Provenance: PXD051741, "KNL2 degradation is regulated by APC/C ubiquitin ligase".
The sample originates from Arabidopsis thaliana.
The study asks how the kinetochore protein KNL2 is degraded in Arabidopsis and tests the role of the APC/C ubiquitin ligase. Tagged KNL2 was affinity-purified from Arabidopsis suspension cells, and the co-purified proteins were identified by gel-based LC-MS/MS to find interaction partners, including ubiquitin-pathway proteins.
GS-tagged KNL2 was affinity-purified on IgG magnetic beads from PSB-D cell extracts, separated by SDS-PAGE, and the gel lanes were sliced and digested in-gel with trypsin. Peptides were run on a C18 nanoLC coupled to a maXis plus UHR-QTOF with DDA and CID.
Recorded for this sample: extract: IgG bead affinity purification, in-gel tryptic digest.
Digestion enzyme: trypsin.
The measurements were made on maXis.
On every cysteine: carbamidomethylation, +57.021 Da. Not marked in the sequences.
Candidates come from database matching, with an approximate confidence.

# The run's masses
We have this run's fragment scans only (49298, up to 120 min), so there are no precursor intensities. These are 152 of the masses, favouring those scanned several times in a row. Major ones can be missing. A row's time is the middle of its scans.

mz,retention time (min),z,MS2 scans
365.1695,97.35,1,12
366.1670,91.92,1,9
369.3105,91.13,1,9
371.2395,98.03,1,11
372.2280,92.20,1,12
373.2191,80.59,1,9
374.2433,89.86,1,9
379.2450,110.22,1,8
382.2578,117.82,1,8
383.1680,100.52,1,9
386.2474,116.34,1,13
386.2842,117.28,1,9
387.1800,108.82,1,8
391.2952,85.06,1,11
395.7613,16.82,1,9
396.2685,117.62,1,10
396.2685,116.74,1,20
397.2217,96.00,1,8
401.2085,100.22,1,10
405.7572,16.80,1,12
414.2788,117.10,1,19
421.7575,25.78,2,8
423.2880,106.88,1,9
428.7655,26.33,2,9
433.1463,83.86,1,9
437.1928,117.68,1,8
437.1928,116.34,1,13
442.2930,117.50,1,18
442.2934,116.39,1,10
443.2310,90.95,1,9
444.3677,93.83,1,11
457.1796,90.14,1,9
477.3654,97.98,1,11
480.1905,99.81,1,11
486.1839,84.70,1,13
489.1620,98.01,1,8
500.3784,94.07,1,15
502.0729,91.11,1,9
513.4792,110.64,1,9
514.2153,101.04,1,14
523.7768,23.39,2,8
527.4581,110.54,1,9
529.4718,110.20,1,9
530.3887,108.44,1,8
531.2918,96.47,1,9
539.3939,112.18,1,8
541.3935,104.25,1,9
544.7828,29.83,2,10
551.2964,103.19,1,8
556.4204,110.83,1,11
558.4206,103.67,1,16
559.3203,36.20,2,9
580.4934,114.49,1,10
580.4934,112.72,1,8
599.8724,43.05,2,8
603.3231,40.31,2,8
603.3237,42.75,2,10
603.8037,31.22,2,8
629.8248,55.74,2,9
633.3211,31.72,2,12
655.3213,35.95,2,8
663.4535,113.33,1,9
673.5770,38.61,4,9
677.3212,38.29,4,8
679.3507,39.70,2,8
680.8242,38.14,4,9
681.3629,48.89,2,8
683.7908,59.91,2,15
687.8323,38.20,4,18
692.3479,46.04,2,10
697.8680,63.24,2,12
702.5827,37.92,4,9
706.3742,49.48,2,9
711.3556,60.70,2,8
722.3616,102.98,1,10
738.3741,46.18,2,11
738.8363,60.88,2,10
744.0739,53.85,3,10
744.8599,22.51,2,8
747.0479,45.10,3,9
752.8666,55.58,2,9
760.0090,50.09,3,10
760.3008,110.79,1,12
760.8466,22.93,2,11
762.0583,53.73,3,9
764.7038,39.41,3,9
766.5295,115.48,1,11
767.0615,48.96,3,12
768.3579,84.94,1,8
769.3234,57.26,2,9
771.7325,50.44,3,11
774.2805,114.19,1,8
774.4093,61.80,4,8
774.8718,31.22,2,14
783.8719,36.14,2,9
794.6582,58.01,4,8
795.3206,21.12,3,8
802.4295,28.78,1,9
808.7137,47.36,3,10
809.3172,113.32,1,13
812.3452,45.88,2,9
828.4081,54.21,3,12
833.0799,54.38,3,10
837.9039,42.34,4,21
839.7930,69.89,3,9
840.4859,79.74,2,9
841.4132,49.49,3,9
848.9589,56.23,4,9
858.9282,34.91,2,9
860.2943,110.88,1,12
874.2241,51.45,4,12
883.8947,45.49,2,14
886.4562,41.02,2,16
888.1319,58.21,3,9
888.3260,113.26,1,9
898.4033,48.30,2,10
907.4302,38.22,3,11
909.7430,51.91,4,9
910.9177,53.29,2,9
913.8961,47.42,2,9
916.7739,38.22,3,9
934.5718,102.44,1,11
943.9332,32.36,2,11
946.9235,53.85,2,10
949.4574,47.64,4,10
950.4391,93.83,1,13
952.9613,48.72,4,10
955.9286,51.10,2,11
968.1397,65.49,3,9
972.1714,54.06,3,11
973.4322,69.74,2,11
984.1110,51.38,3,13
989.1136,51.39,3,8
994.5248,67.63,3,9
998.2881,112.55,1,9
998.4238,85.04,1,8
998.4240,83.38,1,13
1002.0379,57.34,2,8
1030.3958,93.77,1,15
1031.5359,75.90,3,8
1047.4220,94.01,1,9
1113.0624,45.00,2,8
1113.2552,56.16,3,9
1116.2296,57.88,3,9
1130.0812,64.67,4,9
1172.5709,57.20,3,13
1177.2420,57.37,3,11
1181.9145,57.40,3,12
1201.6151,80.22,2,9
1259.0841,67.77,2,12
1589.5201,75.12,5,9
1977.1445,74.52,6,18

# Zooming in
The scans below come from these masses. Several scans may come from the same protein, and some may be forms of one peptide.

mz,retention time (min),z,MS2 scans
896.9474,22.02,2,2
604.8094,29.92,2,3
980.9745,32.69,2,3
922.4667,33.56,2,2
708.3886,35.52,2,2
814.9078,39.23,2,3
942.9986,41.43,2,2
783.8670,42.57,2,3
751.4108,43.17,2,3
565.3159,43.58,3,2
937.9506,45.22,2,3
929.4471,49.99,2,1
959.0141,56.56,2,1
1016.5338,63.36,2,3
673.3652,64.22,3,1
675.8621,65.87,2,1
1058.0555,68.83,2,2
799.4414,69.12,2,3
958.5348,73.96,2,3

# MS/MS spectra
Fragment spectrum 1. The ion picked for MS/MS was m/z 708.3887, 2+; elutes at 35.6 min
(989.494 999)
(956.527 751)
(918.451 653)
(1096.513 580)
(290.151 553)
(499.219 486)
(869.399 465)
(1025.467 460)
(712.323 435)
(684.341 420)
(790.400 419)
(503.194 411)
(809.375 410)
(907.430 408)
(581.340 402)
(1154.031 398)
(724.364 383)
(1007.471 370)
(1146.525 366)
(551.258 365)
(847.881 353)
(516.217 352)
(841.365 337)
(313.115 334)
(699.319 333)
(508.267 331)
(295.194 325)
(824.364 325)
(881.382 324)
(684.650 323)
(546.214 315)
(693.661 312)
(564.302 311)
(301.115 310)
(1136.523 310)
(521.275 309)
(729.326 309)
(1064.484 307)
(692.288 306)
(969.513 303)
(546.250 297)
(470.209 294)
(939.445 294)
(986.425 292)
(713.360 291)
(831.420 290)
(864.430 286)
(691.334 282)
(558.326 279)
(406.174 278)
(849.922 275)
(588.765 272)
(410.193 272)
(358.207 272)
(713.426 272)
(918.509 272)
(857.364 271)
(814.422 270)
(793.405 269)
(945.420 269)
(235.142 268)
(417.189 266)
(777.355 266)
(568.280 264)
Ranked matches:
#1 LLSIASGSENPSLK (0.90)
From: hypothetical protein (AT9943_LOCUS11292, A0A7G2EJ78)
Marked peaks: y(5)+ 558.326 | y(8)+ 831.420 | y(9)+ 918.451 | y(10)+ 989.494

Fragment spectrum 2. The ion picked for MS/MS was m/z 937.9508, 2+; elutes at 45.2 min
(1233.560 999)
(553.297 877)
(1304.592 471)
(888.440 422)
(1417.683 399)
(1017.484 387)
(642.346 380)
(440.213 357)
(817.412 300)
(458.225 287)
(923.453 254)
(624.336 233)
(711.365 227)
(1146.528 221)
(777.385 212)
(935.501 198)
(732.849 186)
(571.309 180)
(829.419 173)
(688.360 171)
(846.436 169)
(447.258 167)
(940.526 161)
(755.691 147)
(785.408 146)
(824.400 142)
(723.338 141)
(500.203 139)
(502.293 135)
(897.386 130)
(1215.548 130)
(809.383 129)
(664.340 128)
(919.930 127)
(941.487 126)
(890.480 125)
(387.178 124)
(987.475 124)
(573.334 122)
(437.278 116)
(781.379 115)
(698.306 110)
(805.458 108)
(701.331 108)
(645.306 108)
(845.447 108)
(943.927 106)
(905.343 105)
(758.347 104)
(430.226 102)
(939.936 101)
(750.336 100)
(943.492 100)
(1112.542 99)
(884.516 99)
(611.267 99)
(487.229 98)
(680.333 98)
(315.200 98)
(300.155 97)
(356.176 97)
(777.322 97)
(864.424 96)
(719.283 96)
Ranked matches:
#1 DIAGTLASEEAEDAGQVAK (0.99)
From: Kinesin-like protein KIN-14B (KIN14B, Q9FKP4)
Marked peaks: b(3)+ 300.155 | b(5)-H2O+ 440.213 | b(5)+ 458.225 | y(5)+ 502.293 | b(6)-H2O+ 553.297 | b(6)+ 571.309 | y(6)+ 573.334 | b(7)-H2O+ 624.336 | b(7)+ 642.346 | y(7)+ 688.360 | b(8)-H2O+ 711.365 | y(8)+ 817.412 | y(9)+ 888.440 | y(10)+ 1017.484 | y(11)+ 1146.528 | y(12)-H2O+ 1215.548 | y(12)+ 1233.560 | y(13)+ 1304.592 | y(14)+ 1417.683

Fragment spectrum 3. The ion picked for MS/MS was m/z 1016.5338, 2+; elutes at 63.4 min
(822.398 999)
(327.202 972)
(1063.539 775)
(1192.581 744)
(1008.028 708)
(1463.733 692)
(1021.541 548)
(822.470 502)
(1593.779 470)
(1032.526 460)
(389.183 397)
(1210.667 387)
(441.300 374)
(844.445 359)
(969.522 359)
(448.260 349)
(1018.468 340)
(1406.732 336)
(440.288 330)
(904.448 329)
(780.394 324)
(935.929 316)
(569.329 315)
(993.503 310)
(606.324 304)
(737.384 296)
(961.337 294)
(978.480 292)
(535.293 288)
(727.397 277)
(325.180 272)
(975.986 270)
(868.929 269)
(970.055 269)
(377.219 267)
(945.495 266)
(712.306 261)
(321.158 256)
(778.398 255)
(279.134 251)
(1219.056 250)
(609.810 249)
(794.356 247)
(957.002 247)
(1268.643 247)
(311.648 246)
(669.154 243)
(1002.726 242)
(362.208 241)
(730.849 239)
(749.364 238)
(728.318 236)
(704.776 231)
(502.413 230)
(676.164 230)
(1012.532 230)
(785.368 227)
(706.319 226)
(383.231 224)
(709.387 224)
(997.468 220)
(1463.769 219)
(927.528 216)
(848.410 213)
Ranked matches:
#1 NIVLEGTLEQISEASAMVK (0.99)
From: Zinc finger CCCH domain-containing protein 36 (At3g12130, Q9C7C3)
Marked peaks: b(3)+ 327.202 | y(3)+ 377.219 | internal-SAMV 389.183 | b(4)+ 440.288 | y(4)+ 448.260 | y(5)+ 535.293 | b(5)+ 569.329 | y(6)+ 606.324 | b(7)-H2O+ 709.387 | b(7)+ 727.397 | y(8)+ 822.398 | b(8)-H2O+ 822.470 | y(16)-H2O++ 844.445 | b(9)+ 969.522 | precursor-NH3++ 1008.028 | y(10)+ 1063.539 | y(11)+ 1192.581 | b(11)+ 1210.667 | y(13)+ 1406.732 | y(14)+ 1463.733

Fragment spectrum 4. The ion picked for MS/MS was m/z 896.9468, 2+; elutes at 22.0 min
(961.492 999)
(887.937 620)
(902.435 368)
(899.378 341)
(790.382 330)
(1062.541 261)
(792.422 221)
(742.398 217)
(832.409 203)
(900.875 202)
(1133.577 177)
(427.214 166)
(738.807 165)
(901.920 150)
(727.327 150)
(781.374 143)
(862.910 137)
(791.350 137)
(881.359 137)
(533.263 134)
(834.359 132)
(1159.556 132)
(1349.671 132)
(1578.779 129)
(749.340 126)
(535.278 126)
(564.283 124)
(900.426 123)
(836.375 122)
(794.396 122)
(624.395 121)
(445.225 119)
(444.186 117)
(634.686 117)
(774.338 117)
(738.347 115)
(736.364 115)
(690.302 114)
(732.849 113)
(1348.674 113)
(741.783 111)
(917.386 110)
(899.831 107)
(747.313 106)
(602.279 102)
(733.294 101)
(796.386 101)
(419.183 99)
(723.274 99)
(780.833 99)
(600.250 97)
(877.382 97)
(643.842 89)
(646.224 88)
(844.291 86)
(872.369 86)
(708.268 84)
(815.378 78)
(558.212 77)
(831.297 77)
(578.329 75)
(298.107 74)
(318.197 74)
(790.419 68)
Ranked matches:
#1 TITESQATPASQASSSVK (0.85)
From: Protein IQ-DOMAIN 32 (IQD32, Q9FXI5)
Marked peaks: b(4)-H2O+ 427.214 | b(4)+ 445.225 | y(16)-NH3++ 781.374 | b(8)-NH3+ 815.378 | b(8)+ 832.409 | precursor-H2O++ 887.937 | y(10)+ 961.492 | y(11)+ 1062.541 | y(12)+ 1133.577 | y(14)+ 1348.674 | y(14)+ M+1 1349.671 | y(16)+ 1578.779

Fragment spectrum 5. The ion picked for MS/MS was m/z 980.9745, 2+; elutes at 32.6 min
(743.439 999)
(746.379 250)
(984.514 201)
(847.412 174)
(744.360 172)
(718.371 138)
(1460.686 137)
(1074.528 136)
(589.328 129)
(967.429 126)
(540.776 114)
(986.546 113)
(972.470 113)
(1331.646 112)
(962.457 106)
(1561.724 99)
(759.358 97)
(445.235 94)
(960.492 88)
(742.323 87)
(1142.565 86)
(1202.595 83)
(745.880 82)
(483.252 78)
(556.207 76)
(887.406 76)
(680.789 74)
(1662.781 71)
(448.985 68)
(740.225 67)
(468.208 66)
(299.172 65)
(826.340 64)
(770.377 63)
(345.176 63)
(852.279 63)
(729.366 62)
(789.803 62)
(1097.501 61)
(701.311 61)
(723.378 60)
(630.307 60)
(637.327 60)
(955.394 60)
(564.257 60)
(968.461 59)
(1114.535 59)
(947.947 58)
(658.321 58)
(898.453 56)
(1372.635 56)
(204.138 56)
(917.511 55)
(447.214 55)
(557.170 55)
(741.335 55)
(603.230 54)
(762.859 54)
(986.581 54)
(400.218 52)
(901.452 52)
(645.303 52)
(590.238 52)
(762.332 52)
Ranked matches:
#1 ANLTTEEQNLEETQNVK (0.99)
From: Protein IQ-DOMAIN 32 (IQD32, Q9FXI5)
Marked peaks: b(3)+ 299.172 | b(4)+ 400.218 | b(5)-H2O+ 483.252 | y(5)+ 589.328 | b(6)+ 630.307 | y(6)+ 718.371 | b(7)-H2O+ 741.335 | b(7)-NH3+ 742.323 | b(7)+ 759.358 | y(7)+ 847.412 | b(8)+ 887.406 | y(8)+ 960.492 | precursor-NH3++ 972.470 | y(9)+ 1074.528 | b(10)-NH3+ 1097.501 | b(10)+ 1114.535 | y(10)+ 1202.595 | y(11)+ 1331.646 | b(12)+ 1372.635 | y(12)+ 1460.686 | y(13)+ 1561.724 | y(14)+ 1662.781

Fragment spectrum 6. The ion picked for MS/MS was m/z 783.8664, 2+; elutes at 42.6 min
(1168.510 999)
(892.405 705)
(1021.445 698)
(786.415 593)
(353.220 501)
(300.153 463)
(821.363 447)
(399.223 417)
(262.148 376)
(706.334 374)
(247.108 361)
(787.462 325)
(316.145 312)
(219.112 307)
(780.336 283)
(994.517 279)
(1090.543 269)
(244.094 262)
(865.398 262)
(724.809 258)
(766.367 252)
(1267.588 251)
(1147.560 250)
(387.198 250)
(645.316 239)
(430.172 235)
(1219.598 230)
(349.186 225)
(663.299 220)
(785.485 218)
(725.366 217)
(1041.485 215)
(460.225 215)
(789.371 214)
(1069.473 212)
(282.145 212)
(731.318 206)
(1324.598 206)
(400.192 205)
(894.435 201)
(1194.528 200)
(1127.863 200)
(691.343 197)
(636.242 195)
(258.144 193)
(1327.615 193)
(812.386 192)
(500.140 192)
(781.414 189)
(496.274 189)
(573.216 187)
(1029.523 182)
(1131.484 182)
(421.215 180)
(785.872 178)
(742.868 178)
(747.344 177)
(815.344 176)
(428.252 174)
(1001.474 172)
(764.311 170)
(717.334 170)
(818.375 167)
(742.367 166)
Ranked matches:
#1 EIGVFEADEDISSR (0.99)
From: Calcium-transporting ATPase 1, endoplasmic reticulum-type (ECA1, P92939) (or a close relative)
Marked peaks: y(2)+ 262.148 | b(3)-H2O+ 282.145 | b(3)+ 300.153 | y(3)+ 349.186 | b(4)+ 399.223 | y(6)+ 706.334 | y(7)+ 821.363 | y(8)+ 892.405 | y(9)+ 1021.445 | y(10)+ 1168.510 | y(11)+ 1267.588 | y(12)+ 1324.598

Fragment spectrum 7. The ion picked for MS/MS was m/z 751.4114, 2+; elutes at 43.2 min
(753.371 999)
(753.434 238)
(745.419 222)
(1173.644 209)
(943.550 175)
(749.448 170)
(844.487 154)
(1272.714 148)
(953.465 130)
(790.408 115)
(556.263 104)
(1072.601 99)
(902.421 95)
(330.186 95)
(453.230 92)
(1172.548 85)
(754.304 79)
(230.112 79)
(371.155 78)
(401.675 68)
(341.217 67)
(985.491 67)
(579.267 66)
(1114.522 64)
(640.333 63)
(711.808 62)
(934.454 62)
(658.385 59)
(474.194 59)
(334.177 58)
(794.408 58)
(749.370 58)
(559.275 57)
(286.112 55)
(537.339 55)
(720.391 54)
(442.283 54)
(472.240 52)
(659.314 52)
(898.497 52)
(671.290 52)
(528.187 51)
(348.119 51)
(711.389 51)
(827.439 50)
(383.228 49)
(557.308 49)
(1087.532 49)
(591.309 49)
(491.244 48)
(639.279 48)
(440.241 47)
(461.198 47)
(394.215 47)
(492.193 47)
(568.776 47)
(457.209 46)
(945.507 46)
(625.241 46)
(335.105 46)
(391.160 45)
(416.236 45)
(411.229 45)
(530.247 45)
Ranked matches:
#1 TQVTEVVSLEIQR (0.99)
From: Exportin-2 (CAS, Q9ZPY7)
Marked peaks: b(2)+ 230.112 | b(5)+ 559.275 | b(6)-H2O+ 640.333 | y(5)+ 658.385 | y(6)+ 745.419 | y(7)+ 844.487 | y(8)+ 943.550 | y(9)+ 1072.601 | y(10)+ 1173.644 | y(11)+ 1272.714

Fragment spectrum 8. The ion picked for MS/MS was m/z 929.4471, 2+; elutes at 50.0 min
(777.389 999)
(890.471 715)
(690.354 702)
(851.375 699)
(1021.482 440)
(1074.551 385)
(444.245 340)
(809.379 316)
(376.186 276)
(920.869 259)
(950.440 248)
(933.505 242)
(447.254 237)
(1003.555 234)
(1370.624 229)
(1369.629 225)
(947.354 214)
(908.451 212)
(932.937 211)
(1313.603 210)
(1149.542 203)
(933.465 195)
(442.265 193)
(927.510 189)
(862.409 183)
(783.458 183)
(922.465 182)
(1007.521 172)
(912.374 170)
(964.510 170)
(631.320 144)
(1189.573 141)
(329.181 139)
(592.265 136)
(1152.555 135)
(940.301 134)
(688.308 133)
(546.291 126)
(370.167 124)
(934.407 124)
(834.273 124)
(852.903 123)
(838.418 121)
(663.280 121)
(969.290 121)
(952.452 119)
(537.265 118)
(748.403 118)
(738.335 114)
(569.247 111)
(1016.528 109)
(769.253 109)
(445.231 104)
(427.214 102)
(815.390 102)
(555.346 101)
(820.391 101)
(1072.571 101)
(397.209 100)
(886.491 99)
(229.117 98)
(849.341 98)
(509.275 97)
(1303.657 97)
Ranked matches:
#1 VEFLGYQAVYEDPEAK (0.99)
From: DNA topoisomerase (AN1_LOCUS19925, A0A654FUT1)
Marked peaks: b(2)+ 229.117 | y(3)-H2O+ 329.181 | b(3)+ 376.186 | y(4)-NH3+ 427.214 | y(4)+ 444.245 | b(5)+ 546.291 | y(6)+ 688.308 | y(14)++ 815.390 | b(7)-NH3+ 820.391 | y(7)+ 851.375 | b(8)+ 908.451 | y(8)+ 950.440 | b(9)+ 1007.521 | y(9)+ 1021.482 | y(10)+ 1149.542 | b(10)-H2O+ 1152.555 | y(12)+ 1369.629 | y(12)+ M+1 1370.624
Further peaks fit a co-eluting peptide: ILTNLLDPNTSITQASR [z=2] - b(4)+ 442.265 | b(5)+ 555.346 | b(7)+ 783.458 | y(10)+ 1074.551 | y(11)+ 1189.573

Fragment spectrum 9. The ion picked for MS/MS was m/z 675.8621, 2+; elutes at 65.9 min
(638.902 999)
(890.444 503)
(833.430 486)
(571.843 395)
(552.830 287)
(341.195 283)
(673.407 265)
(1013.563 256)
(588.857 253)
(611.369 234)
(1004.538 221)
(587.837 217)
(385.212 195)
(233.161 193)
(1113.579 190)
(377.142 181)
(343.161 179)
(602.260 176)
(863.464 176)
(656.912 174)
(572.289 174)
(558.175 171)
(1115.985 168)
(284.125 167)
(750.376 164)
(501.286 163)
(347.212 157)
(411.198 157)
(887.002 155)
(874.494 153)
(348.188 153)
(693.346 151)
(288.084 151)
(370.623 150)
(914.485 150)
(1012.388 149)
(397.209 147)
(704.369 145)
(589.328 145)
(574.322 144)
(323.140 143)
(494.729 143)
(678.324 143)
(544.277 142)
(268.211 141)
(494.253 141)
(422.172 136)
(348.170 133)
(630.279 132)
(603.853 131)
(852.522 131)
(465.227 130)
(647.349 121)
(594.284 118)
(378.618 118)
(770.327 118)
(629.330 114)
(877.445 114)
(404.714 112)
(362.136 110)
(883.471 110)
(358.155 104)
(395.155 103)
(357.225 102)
Ranked matches:
#1 SLFLGWFEPVR (0.90)
From: DNA-directed RNA polymerase 1, mitochondrial (RPOT1, P92969)
Marked peaks: b(3)+ 348.188 | y(5)-H2O+ 629.330 | y(5)+ 647.349 | b(6)+ 704.369 | y(6)+ 833.430 | y(7)+ 890.444

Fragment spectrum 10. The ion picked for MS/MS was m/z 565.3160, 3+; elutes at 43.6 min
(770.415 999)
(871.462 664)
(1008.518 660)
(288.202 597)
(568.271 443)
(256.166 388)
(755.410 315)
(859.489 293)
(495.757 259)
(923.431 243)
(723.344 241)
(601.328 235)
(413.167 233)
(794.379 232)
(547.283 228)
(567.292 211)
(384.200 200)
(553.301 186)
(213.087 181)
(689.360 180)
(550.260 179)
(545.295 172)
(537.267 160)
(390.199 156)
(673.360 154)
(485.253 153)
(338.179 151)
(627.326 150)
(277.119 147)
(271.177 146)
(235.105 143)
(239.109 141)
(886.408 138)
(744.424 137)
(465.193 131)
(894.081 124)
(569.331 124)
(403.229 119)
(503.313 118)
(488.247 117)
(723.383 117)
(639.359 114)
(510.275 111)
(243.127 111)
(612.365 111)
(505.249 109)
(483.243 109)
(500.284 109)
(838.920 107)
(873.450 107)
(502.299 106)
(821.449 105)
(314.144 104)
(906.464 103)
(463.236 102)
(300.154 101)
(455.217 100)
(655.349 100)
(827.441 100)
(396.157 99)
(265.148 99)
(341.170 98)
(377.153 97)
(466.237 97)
Ranked matches:
#1 ALAALFVHTPAGELQR (0.90)
From: Kinesin-like protein KIN-14A (KIN14A, Q9LX99)
Marked peaks: b(3)+ 256.166 | internal-GEL 300.154 | internal-VHT 338.179 | internal-FVH 384.200 | internal-FVHT 485.253 | y(9)-H2O++ 495.757 | y(6)-H2O+ 655.349 | y(6)+ 673.360 | y(14)++ 755.410 | y(7)+ 770.415 | y(8)+ 871.462 | y(9)+ 1008.518

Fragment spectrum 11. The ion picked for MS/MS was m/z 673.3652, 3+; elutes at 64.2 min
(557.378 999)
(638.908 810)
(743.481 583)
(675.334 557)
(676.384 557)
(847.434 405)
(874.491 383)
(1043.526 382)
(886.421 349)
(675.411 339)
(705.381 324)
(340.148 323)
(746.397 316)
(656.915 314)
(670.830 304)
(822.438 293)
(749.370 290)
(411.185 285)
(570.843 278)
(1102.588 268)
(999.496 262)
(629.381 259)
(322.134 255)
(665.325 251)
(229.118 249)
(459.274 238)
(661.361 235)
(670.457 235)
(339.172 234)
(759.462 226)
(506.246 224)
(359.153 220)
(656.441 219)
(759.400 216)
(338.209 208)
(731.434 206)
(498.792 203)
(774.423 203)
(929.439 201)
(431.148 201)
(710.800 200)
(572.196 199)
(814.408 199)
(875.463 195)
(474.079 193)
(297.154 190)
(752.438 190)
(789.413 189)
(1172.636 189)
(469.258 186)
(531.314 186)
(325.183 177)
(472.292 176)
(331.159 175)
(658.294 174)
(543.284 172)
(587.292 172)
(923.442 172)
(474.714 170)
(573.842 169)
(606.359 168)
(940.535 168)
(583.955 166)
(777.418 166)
Ranked matches:
#1 NPIFNHYLFESVAVLVR (0.90)
From: Exportin-2 (CAS, Q9ZPY7)
Marked peaks: b(3)+ 325.183 | y(5)+ 557.378 | y(6)+ 656.441 | y(7)+ 743.481 | b(7)+ 886.421 | b(8)+ 999.496

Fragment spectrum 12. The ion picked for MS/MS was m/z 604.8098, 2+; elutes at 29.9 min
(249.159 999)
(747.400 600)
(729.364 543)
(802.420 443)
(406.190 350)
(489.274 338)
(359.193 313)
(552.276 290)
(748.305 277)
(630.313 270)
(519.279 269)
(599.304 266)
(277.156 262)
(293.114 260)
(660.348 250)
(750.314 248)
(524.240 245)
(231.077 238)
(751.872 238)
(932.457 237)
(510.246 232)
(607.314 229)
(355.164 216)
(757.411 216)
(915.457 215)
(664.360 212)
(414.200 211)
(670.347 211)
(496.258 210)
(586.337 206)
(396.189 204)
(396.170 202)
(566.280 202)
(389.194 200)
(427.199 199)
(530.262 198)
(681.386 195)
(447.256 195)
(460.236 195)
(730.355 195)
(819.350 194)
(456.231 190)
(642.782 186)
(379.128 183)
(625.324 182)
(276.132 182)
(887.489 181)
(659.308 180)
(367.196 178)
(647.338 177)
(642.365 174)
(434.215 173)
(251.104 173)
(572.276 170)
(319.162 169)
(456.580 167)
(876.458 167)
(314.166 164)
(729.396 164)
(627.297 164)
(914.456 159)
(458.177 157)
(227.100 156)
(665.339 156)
Ranked matches:
#1 LYEGVQLSDGK (0.99)
From: DNA topoisomerase (AN1_LOCUS19925, A0A654FUT1)
Marked peaks: a(2)+ 249.159 | b(2)+ 277.156 | y(3)+ 319.162 | internal-EGVQ 414.200 | y(5)+ 519.279 | y(6)-NH3+ 630.313 | y(6)+ 647.338 | y(9)-H2O+ 914.456

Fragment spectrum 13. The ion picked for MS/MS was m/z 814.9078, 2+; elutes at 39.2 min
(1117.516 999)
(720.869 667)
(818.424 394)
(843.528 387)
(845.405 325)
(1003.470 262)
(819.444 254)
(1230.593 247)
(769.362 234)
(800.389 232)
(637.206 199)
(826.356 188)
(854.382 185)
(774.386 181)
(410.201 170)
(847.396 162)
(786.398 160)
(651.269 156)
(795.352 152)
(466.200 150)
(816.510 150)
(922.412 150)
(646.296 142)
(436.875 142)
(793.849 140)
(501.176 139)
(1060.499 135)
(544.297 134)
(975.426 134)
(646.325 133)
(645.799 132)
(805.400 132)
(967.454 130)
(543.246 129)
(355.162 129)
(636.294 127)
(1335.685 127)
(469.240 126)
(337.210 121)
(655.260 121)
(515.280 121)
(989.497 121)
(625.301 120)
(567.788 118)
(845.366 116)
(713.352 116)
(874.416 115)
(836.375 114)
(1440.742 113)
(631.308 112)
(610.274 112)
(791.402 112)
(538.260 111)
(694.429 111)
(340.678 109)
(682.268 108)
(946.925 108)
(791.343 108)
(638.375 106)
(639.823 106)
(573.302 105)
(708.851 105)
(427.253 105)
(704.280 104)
Ranked matches:
#1 STPLLGGPADTSLDER (0.90)
From: Protein transport protein SEC24 A (SEC24A, Q9SFU0)
Marked peaks: y(14)++ 720.869 | y(9)+ 1003.470 | y(10)+ 1060.499 | y(11)+ 1117.516 | y(12)+ 1230.593 | y(14)+ 1440.742

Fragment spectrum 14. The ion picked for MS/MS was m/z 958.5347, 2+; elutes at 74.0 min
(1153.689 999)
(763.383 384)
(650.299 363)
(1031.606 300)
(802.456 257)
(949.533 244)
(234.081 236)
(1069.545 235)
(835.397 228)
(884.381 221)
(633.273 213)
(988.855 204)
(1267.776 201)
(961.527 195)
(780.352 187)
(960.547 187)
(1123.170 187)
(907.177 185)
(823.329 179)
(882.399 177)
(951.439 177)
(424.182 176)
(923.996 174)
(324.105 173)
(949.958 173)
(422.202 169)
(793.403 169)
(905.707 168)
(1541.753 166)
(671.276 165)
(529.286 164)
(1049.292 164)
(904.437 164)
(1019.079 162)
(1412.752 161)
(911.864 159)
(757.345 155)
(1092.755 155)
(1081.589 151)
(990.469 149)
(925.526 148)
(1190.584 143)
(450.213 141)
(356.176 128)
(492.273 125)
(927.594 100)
Ranked matches:
#1 QM[Oxidation]FVQLPEALSLLALAR (0.60)
From: Kinesin-like protein KIN-14A (KIN14A, Q9LX99), if the peptide is right
Marked peaks: b(5)-NH3+ 633.273 | b(5)+ 650.299 | b(6)+ 763.383 | y(9)+ 927.594 | precursor-H2O++ 949.533 | y(11)+ 1153.689

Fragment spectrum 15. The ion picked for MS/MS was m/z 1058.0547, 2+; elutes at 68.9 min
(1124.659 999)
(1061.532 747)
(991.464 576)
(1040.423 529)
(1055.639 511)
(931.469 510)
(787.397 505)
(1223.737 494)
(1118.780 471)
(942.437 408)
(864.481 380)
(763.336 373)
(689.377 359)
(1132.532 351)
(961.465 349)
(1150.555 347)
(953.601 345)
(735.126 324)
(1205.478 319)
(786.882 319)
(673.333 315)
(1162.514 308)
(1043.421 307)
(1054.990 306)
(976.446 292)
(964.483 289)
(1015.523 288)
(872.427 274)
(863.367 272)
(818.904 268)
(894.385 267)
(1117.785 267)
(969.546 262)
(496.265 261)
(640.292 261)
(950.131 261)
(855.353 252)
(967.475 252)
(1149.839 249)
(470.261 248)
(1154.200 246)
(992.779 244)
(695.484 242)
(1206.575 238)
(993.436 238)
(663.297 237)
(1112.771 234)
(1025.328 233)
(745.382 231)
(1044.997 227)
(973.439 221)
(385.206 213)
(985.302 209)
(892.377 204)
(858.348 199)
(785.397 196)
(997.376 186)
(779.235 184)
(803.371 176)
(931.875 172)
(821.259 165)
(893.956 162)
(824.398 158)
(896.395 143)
Ranked matches:
#1 WFEQATEVGNPDALLLALK (0.35)
From: DNA polymerase V family (MSJ1.26, Q9FGF4), if the peptide is right
Marked peaks: b(6)+ 763.336 | b(7)+ 892.377 | y(9)+ 953.601 | b(8)-H2O+ 973.439 | b(8)+ 991.464 | y(11)+ 1124.659 | b(10)+ 1162.514 | y(12)+ 1223.737

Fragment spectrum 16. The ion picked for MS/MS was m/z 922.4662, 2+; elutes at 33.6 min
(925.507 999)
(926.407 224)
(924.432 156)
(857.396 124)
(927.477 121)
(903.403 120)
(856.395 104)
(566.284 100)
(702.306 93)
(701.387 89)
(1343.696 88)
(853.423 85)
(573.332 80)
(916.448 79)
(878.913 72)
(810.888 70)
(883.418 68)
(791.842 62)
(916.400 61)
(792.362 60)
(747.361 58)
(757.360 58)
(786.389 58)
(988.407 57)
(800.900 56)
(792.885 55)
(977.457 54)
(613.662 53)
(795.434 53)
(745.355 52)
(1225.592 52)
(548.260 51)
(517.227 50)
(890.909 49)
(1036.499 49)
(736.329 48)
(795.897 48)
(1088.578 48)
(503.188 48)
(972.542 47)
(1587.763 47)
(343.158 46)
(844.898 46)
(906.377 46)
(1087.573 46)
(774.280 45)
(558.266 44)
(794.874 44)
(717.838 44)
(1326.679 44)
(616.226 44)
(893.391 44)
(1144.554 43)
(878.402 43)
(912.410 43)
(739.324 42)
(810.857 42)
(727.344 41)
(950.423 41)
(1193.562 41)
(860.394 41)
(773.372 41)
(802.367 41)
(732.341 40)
Ranked matches:
#1 LQMQQQDSAIQNLQAK (0.90)
From: Kinesin-like protein KIN-14A (KIN14A, Q9LX99)
Marked peaks: y(5)+ 573.332 | y(6)+ 701.387 | b(6)+ 757.360 | y(14)-H2O++ 792.885 | y(15)-NH3++ 857.396 | y(9)+ 972.542 | y(10)+ 1087.573 | y(10)+ M+1 1088.578 | y(12)-NH3+ 1326.679 | y(12)+ 1343.696

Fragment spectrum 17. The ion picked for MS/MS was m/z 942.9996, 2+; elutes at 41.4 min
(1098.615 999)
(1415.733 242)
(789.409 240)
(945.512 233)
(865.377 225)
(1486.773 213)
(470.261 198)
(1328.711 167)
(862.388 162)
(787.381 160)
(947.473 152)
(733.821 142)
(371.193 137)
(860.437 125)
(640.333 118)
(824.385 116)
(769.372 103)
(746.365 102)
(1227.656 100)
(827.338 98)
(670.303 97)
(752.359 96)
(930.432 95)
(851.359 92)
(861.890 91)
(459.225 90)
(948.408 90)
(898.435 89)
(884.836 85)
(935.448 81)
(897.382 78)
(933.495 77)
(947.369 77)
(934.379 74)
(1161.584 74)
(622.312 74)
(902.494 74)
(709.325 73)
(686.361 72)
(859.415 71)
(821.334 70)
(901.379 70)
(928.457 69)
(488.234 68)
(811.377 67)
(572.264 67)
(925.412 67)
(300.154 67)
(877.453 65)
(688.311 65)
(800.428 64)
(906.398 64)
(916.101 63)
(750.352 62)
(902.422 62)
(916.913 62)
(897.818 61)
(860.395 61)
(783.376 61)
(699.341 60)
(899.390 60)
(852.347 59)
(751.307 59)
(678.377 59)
Ranked matches:
#1 AEVVASTEPVIGDVNSGIK (0.90)
From: DNA topoisomerase (AN1_LOCUS19925, A0A654FUT1)
Marked peaks: b(3)+ 300.154 | b(5)+ 470.261 | b(7)-H2O+ 640.333 | b(8)-H2O+ 769.372 | b(8)+ 787.381 | y(8)+ 789.409 | y(9)+ 902.494 | y(11)+ 1098.615 | y(12)+ 1227.656 | y(13)+ 1328.711 | y(14)+ 1415.733 | y(15)+ 1486.773

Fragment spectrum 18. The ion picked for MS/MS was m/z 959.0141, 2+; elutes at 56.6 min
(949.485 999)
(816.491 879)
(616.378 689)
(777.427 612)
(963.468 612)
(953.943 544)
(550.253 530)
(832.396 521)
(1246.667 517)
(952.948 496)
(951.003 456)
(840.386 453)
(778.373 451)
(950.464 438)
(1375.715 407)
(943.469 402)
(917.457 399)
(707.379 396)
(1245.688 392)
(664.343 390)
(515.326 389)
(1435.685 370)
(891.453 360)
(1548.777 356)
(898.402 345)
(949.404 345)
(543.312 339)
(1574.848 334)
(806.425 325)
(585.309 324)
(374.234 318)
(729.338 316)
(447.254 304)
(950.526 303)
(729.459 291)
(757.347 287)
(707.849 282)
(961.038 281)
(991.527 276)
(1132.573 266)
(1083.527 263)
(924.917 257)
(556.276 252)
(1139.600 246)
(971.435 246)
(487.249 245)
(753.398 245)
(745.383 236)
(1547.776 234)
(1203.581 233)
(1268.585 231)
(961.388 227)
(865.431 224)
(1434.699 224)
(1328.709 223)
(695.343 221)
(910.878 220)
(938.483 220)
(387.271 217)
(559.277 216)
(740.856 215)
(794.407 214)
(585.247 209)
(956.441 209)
Ranked matches:
#1 AIASSLENDSLSITQLVR (0.90)
From: MMS19 nucleotide excision repair protein (AN1_LOCUS25048, A0A654G918)
Marked peaks: y(3)+ 387.271 | y(4)+ 515.326 | b(6)+ 543.312 | y(5)+ 616.378 | y(6)+ 729.459 | y(7)+ 816.491 | b(10)-NH3+ 971.435 | b(11)-H2O+ 1083.527 | y(11)+ 1245.688 | y(14)+ 1574.848

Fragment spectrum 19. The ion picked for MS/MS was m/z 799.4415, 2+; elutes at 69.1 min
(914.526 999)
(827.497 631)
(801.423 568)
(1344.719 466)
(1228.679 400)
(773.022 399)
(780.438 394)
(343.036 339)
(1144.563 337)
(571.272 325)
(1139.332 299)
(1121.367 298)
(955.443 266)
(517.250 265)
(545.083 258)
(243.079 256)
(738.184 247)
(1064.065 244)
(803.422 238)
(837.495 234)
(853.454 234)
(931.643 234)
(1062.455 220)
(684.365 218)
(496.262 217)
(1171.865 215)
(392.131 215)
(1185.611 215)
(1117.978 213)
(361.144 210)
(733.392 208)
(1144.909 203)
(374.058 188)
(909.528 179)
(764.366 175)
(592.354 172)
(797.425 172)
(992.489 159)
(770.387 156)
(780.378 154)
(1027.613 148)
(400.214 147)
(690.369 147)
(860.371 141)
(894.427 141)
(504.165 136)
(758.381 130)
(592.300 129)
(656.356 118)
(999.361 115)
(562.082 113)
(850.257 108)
Ranked matches:
#1 SSIGPELEVNSKPLK (0.25)
From: Uncharacterized mitochondrial protein AtMg00150 (AtMg00150, P93284), if the peptide is right
Marked peaks: b(6)+ 571.272 | b(7)+ 684.365 | y(8)+ 914.526 | y(9)+ 1027.613

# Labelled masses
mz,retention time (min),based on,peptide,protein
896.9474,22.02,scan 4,TITESQATPASQASSSVK,IQD32
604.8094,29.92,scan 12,LYEGVQLSDGK,DNA topoisomerase (A0A654FUT1)
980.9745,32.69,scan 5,ANLTTEEQNLEETQNVK,IQD32
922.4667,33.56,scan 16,LQMQQQDSAIQNLQAK,KIN14A
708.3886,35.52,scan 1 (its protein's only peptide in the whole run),LLSIASGSENPSLK,hypothetical protein (A0A7G2EJ78) (rests on one peptide)
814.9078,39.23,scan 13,STPLLGGPADTSLDER,SEC24A
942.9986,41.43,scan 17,AEVVASTEPVIGDVNSGIK,DNA topoisomerase (A0A654FUT1)
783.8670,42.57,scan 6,EIGVFEADEDISSR,ECA1 (or a close relative)
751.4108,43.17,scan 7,TQVTEVVSLEIQR,CAS
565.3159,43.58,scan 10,ALAALFVHTPAGELQR,KIN14A
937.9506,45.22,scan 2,DIAGTLASEEAEDAGQVAK,KIN14B
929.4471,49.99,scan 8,VEFLGYQAVYEDPEAK,DNA topoisomerase (A0A654FUT1)
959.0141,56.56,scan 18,AIASSLENDSLSITQLVR,MMS19 nucleotide excision repair protein (A0A654G918)
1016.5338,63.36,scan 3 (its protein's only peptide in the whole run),NIVLEGTLEQISEASAMVK,At3g12130 (rests on one peptide)
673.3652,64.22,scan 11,NPIFNHYLFESVAVLVR,CAS
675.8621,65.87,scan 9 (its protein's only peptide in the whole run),SLFLGWFEPVR,RPOT1 (rests on one peptide)
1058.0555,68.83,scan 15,WFEQATEVGNPDALLLALK (only a guess),"MSJ1.26, if the peptide is right"
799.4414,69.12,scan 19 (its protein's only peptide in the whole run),SSIGPELEVNSKPLK (only a guess),"AtMg00150, if the peptide is right (rests on one peptide)"
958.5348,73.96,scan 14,QM[Oxidation]FVQLPEALSLLALAR (uncertain),"KIN14A, if the peptide is right"

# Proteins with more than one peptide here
- Scans 4 and 5: 2 peptides of Protein IQ-DOMAIN 32 (IQD32, Q9FXI5). These scans cover residues 351-367 and 639-656 of its 794 residues.
- Scans 7 and 11: 2 peptides of Exportin-2 (CAS, Q9ZPY7). These scans cover residues 406-418 and 615-631 of its 972 residues.
- Scans 8, 12 and 17: 3 peptides of DNA topoisomerase (AN1_LOCUS19925, A0A654FUT1). These scans cover residues 153-171, 762-772 and 893-908 of its 1284 residues.
- Scans 10 and 16: 2 peptides of Kinesin-like protein KIN-14A (KIN14A, Q9LX99). These scans cover residues 566-581 and 909-924 of its 1273 residues. Scan 14 may belong here too.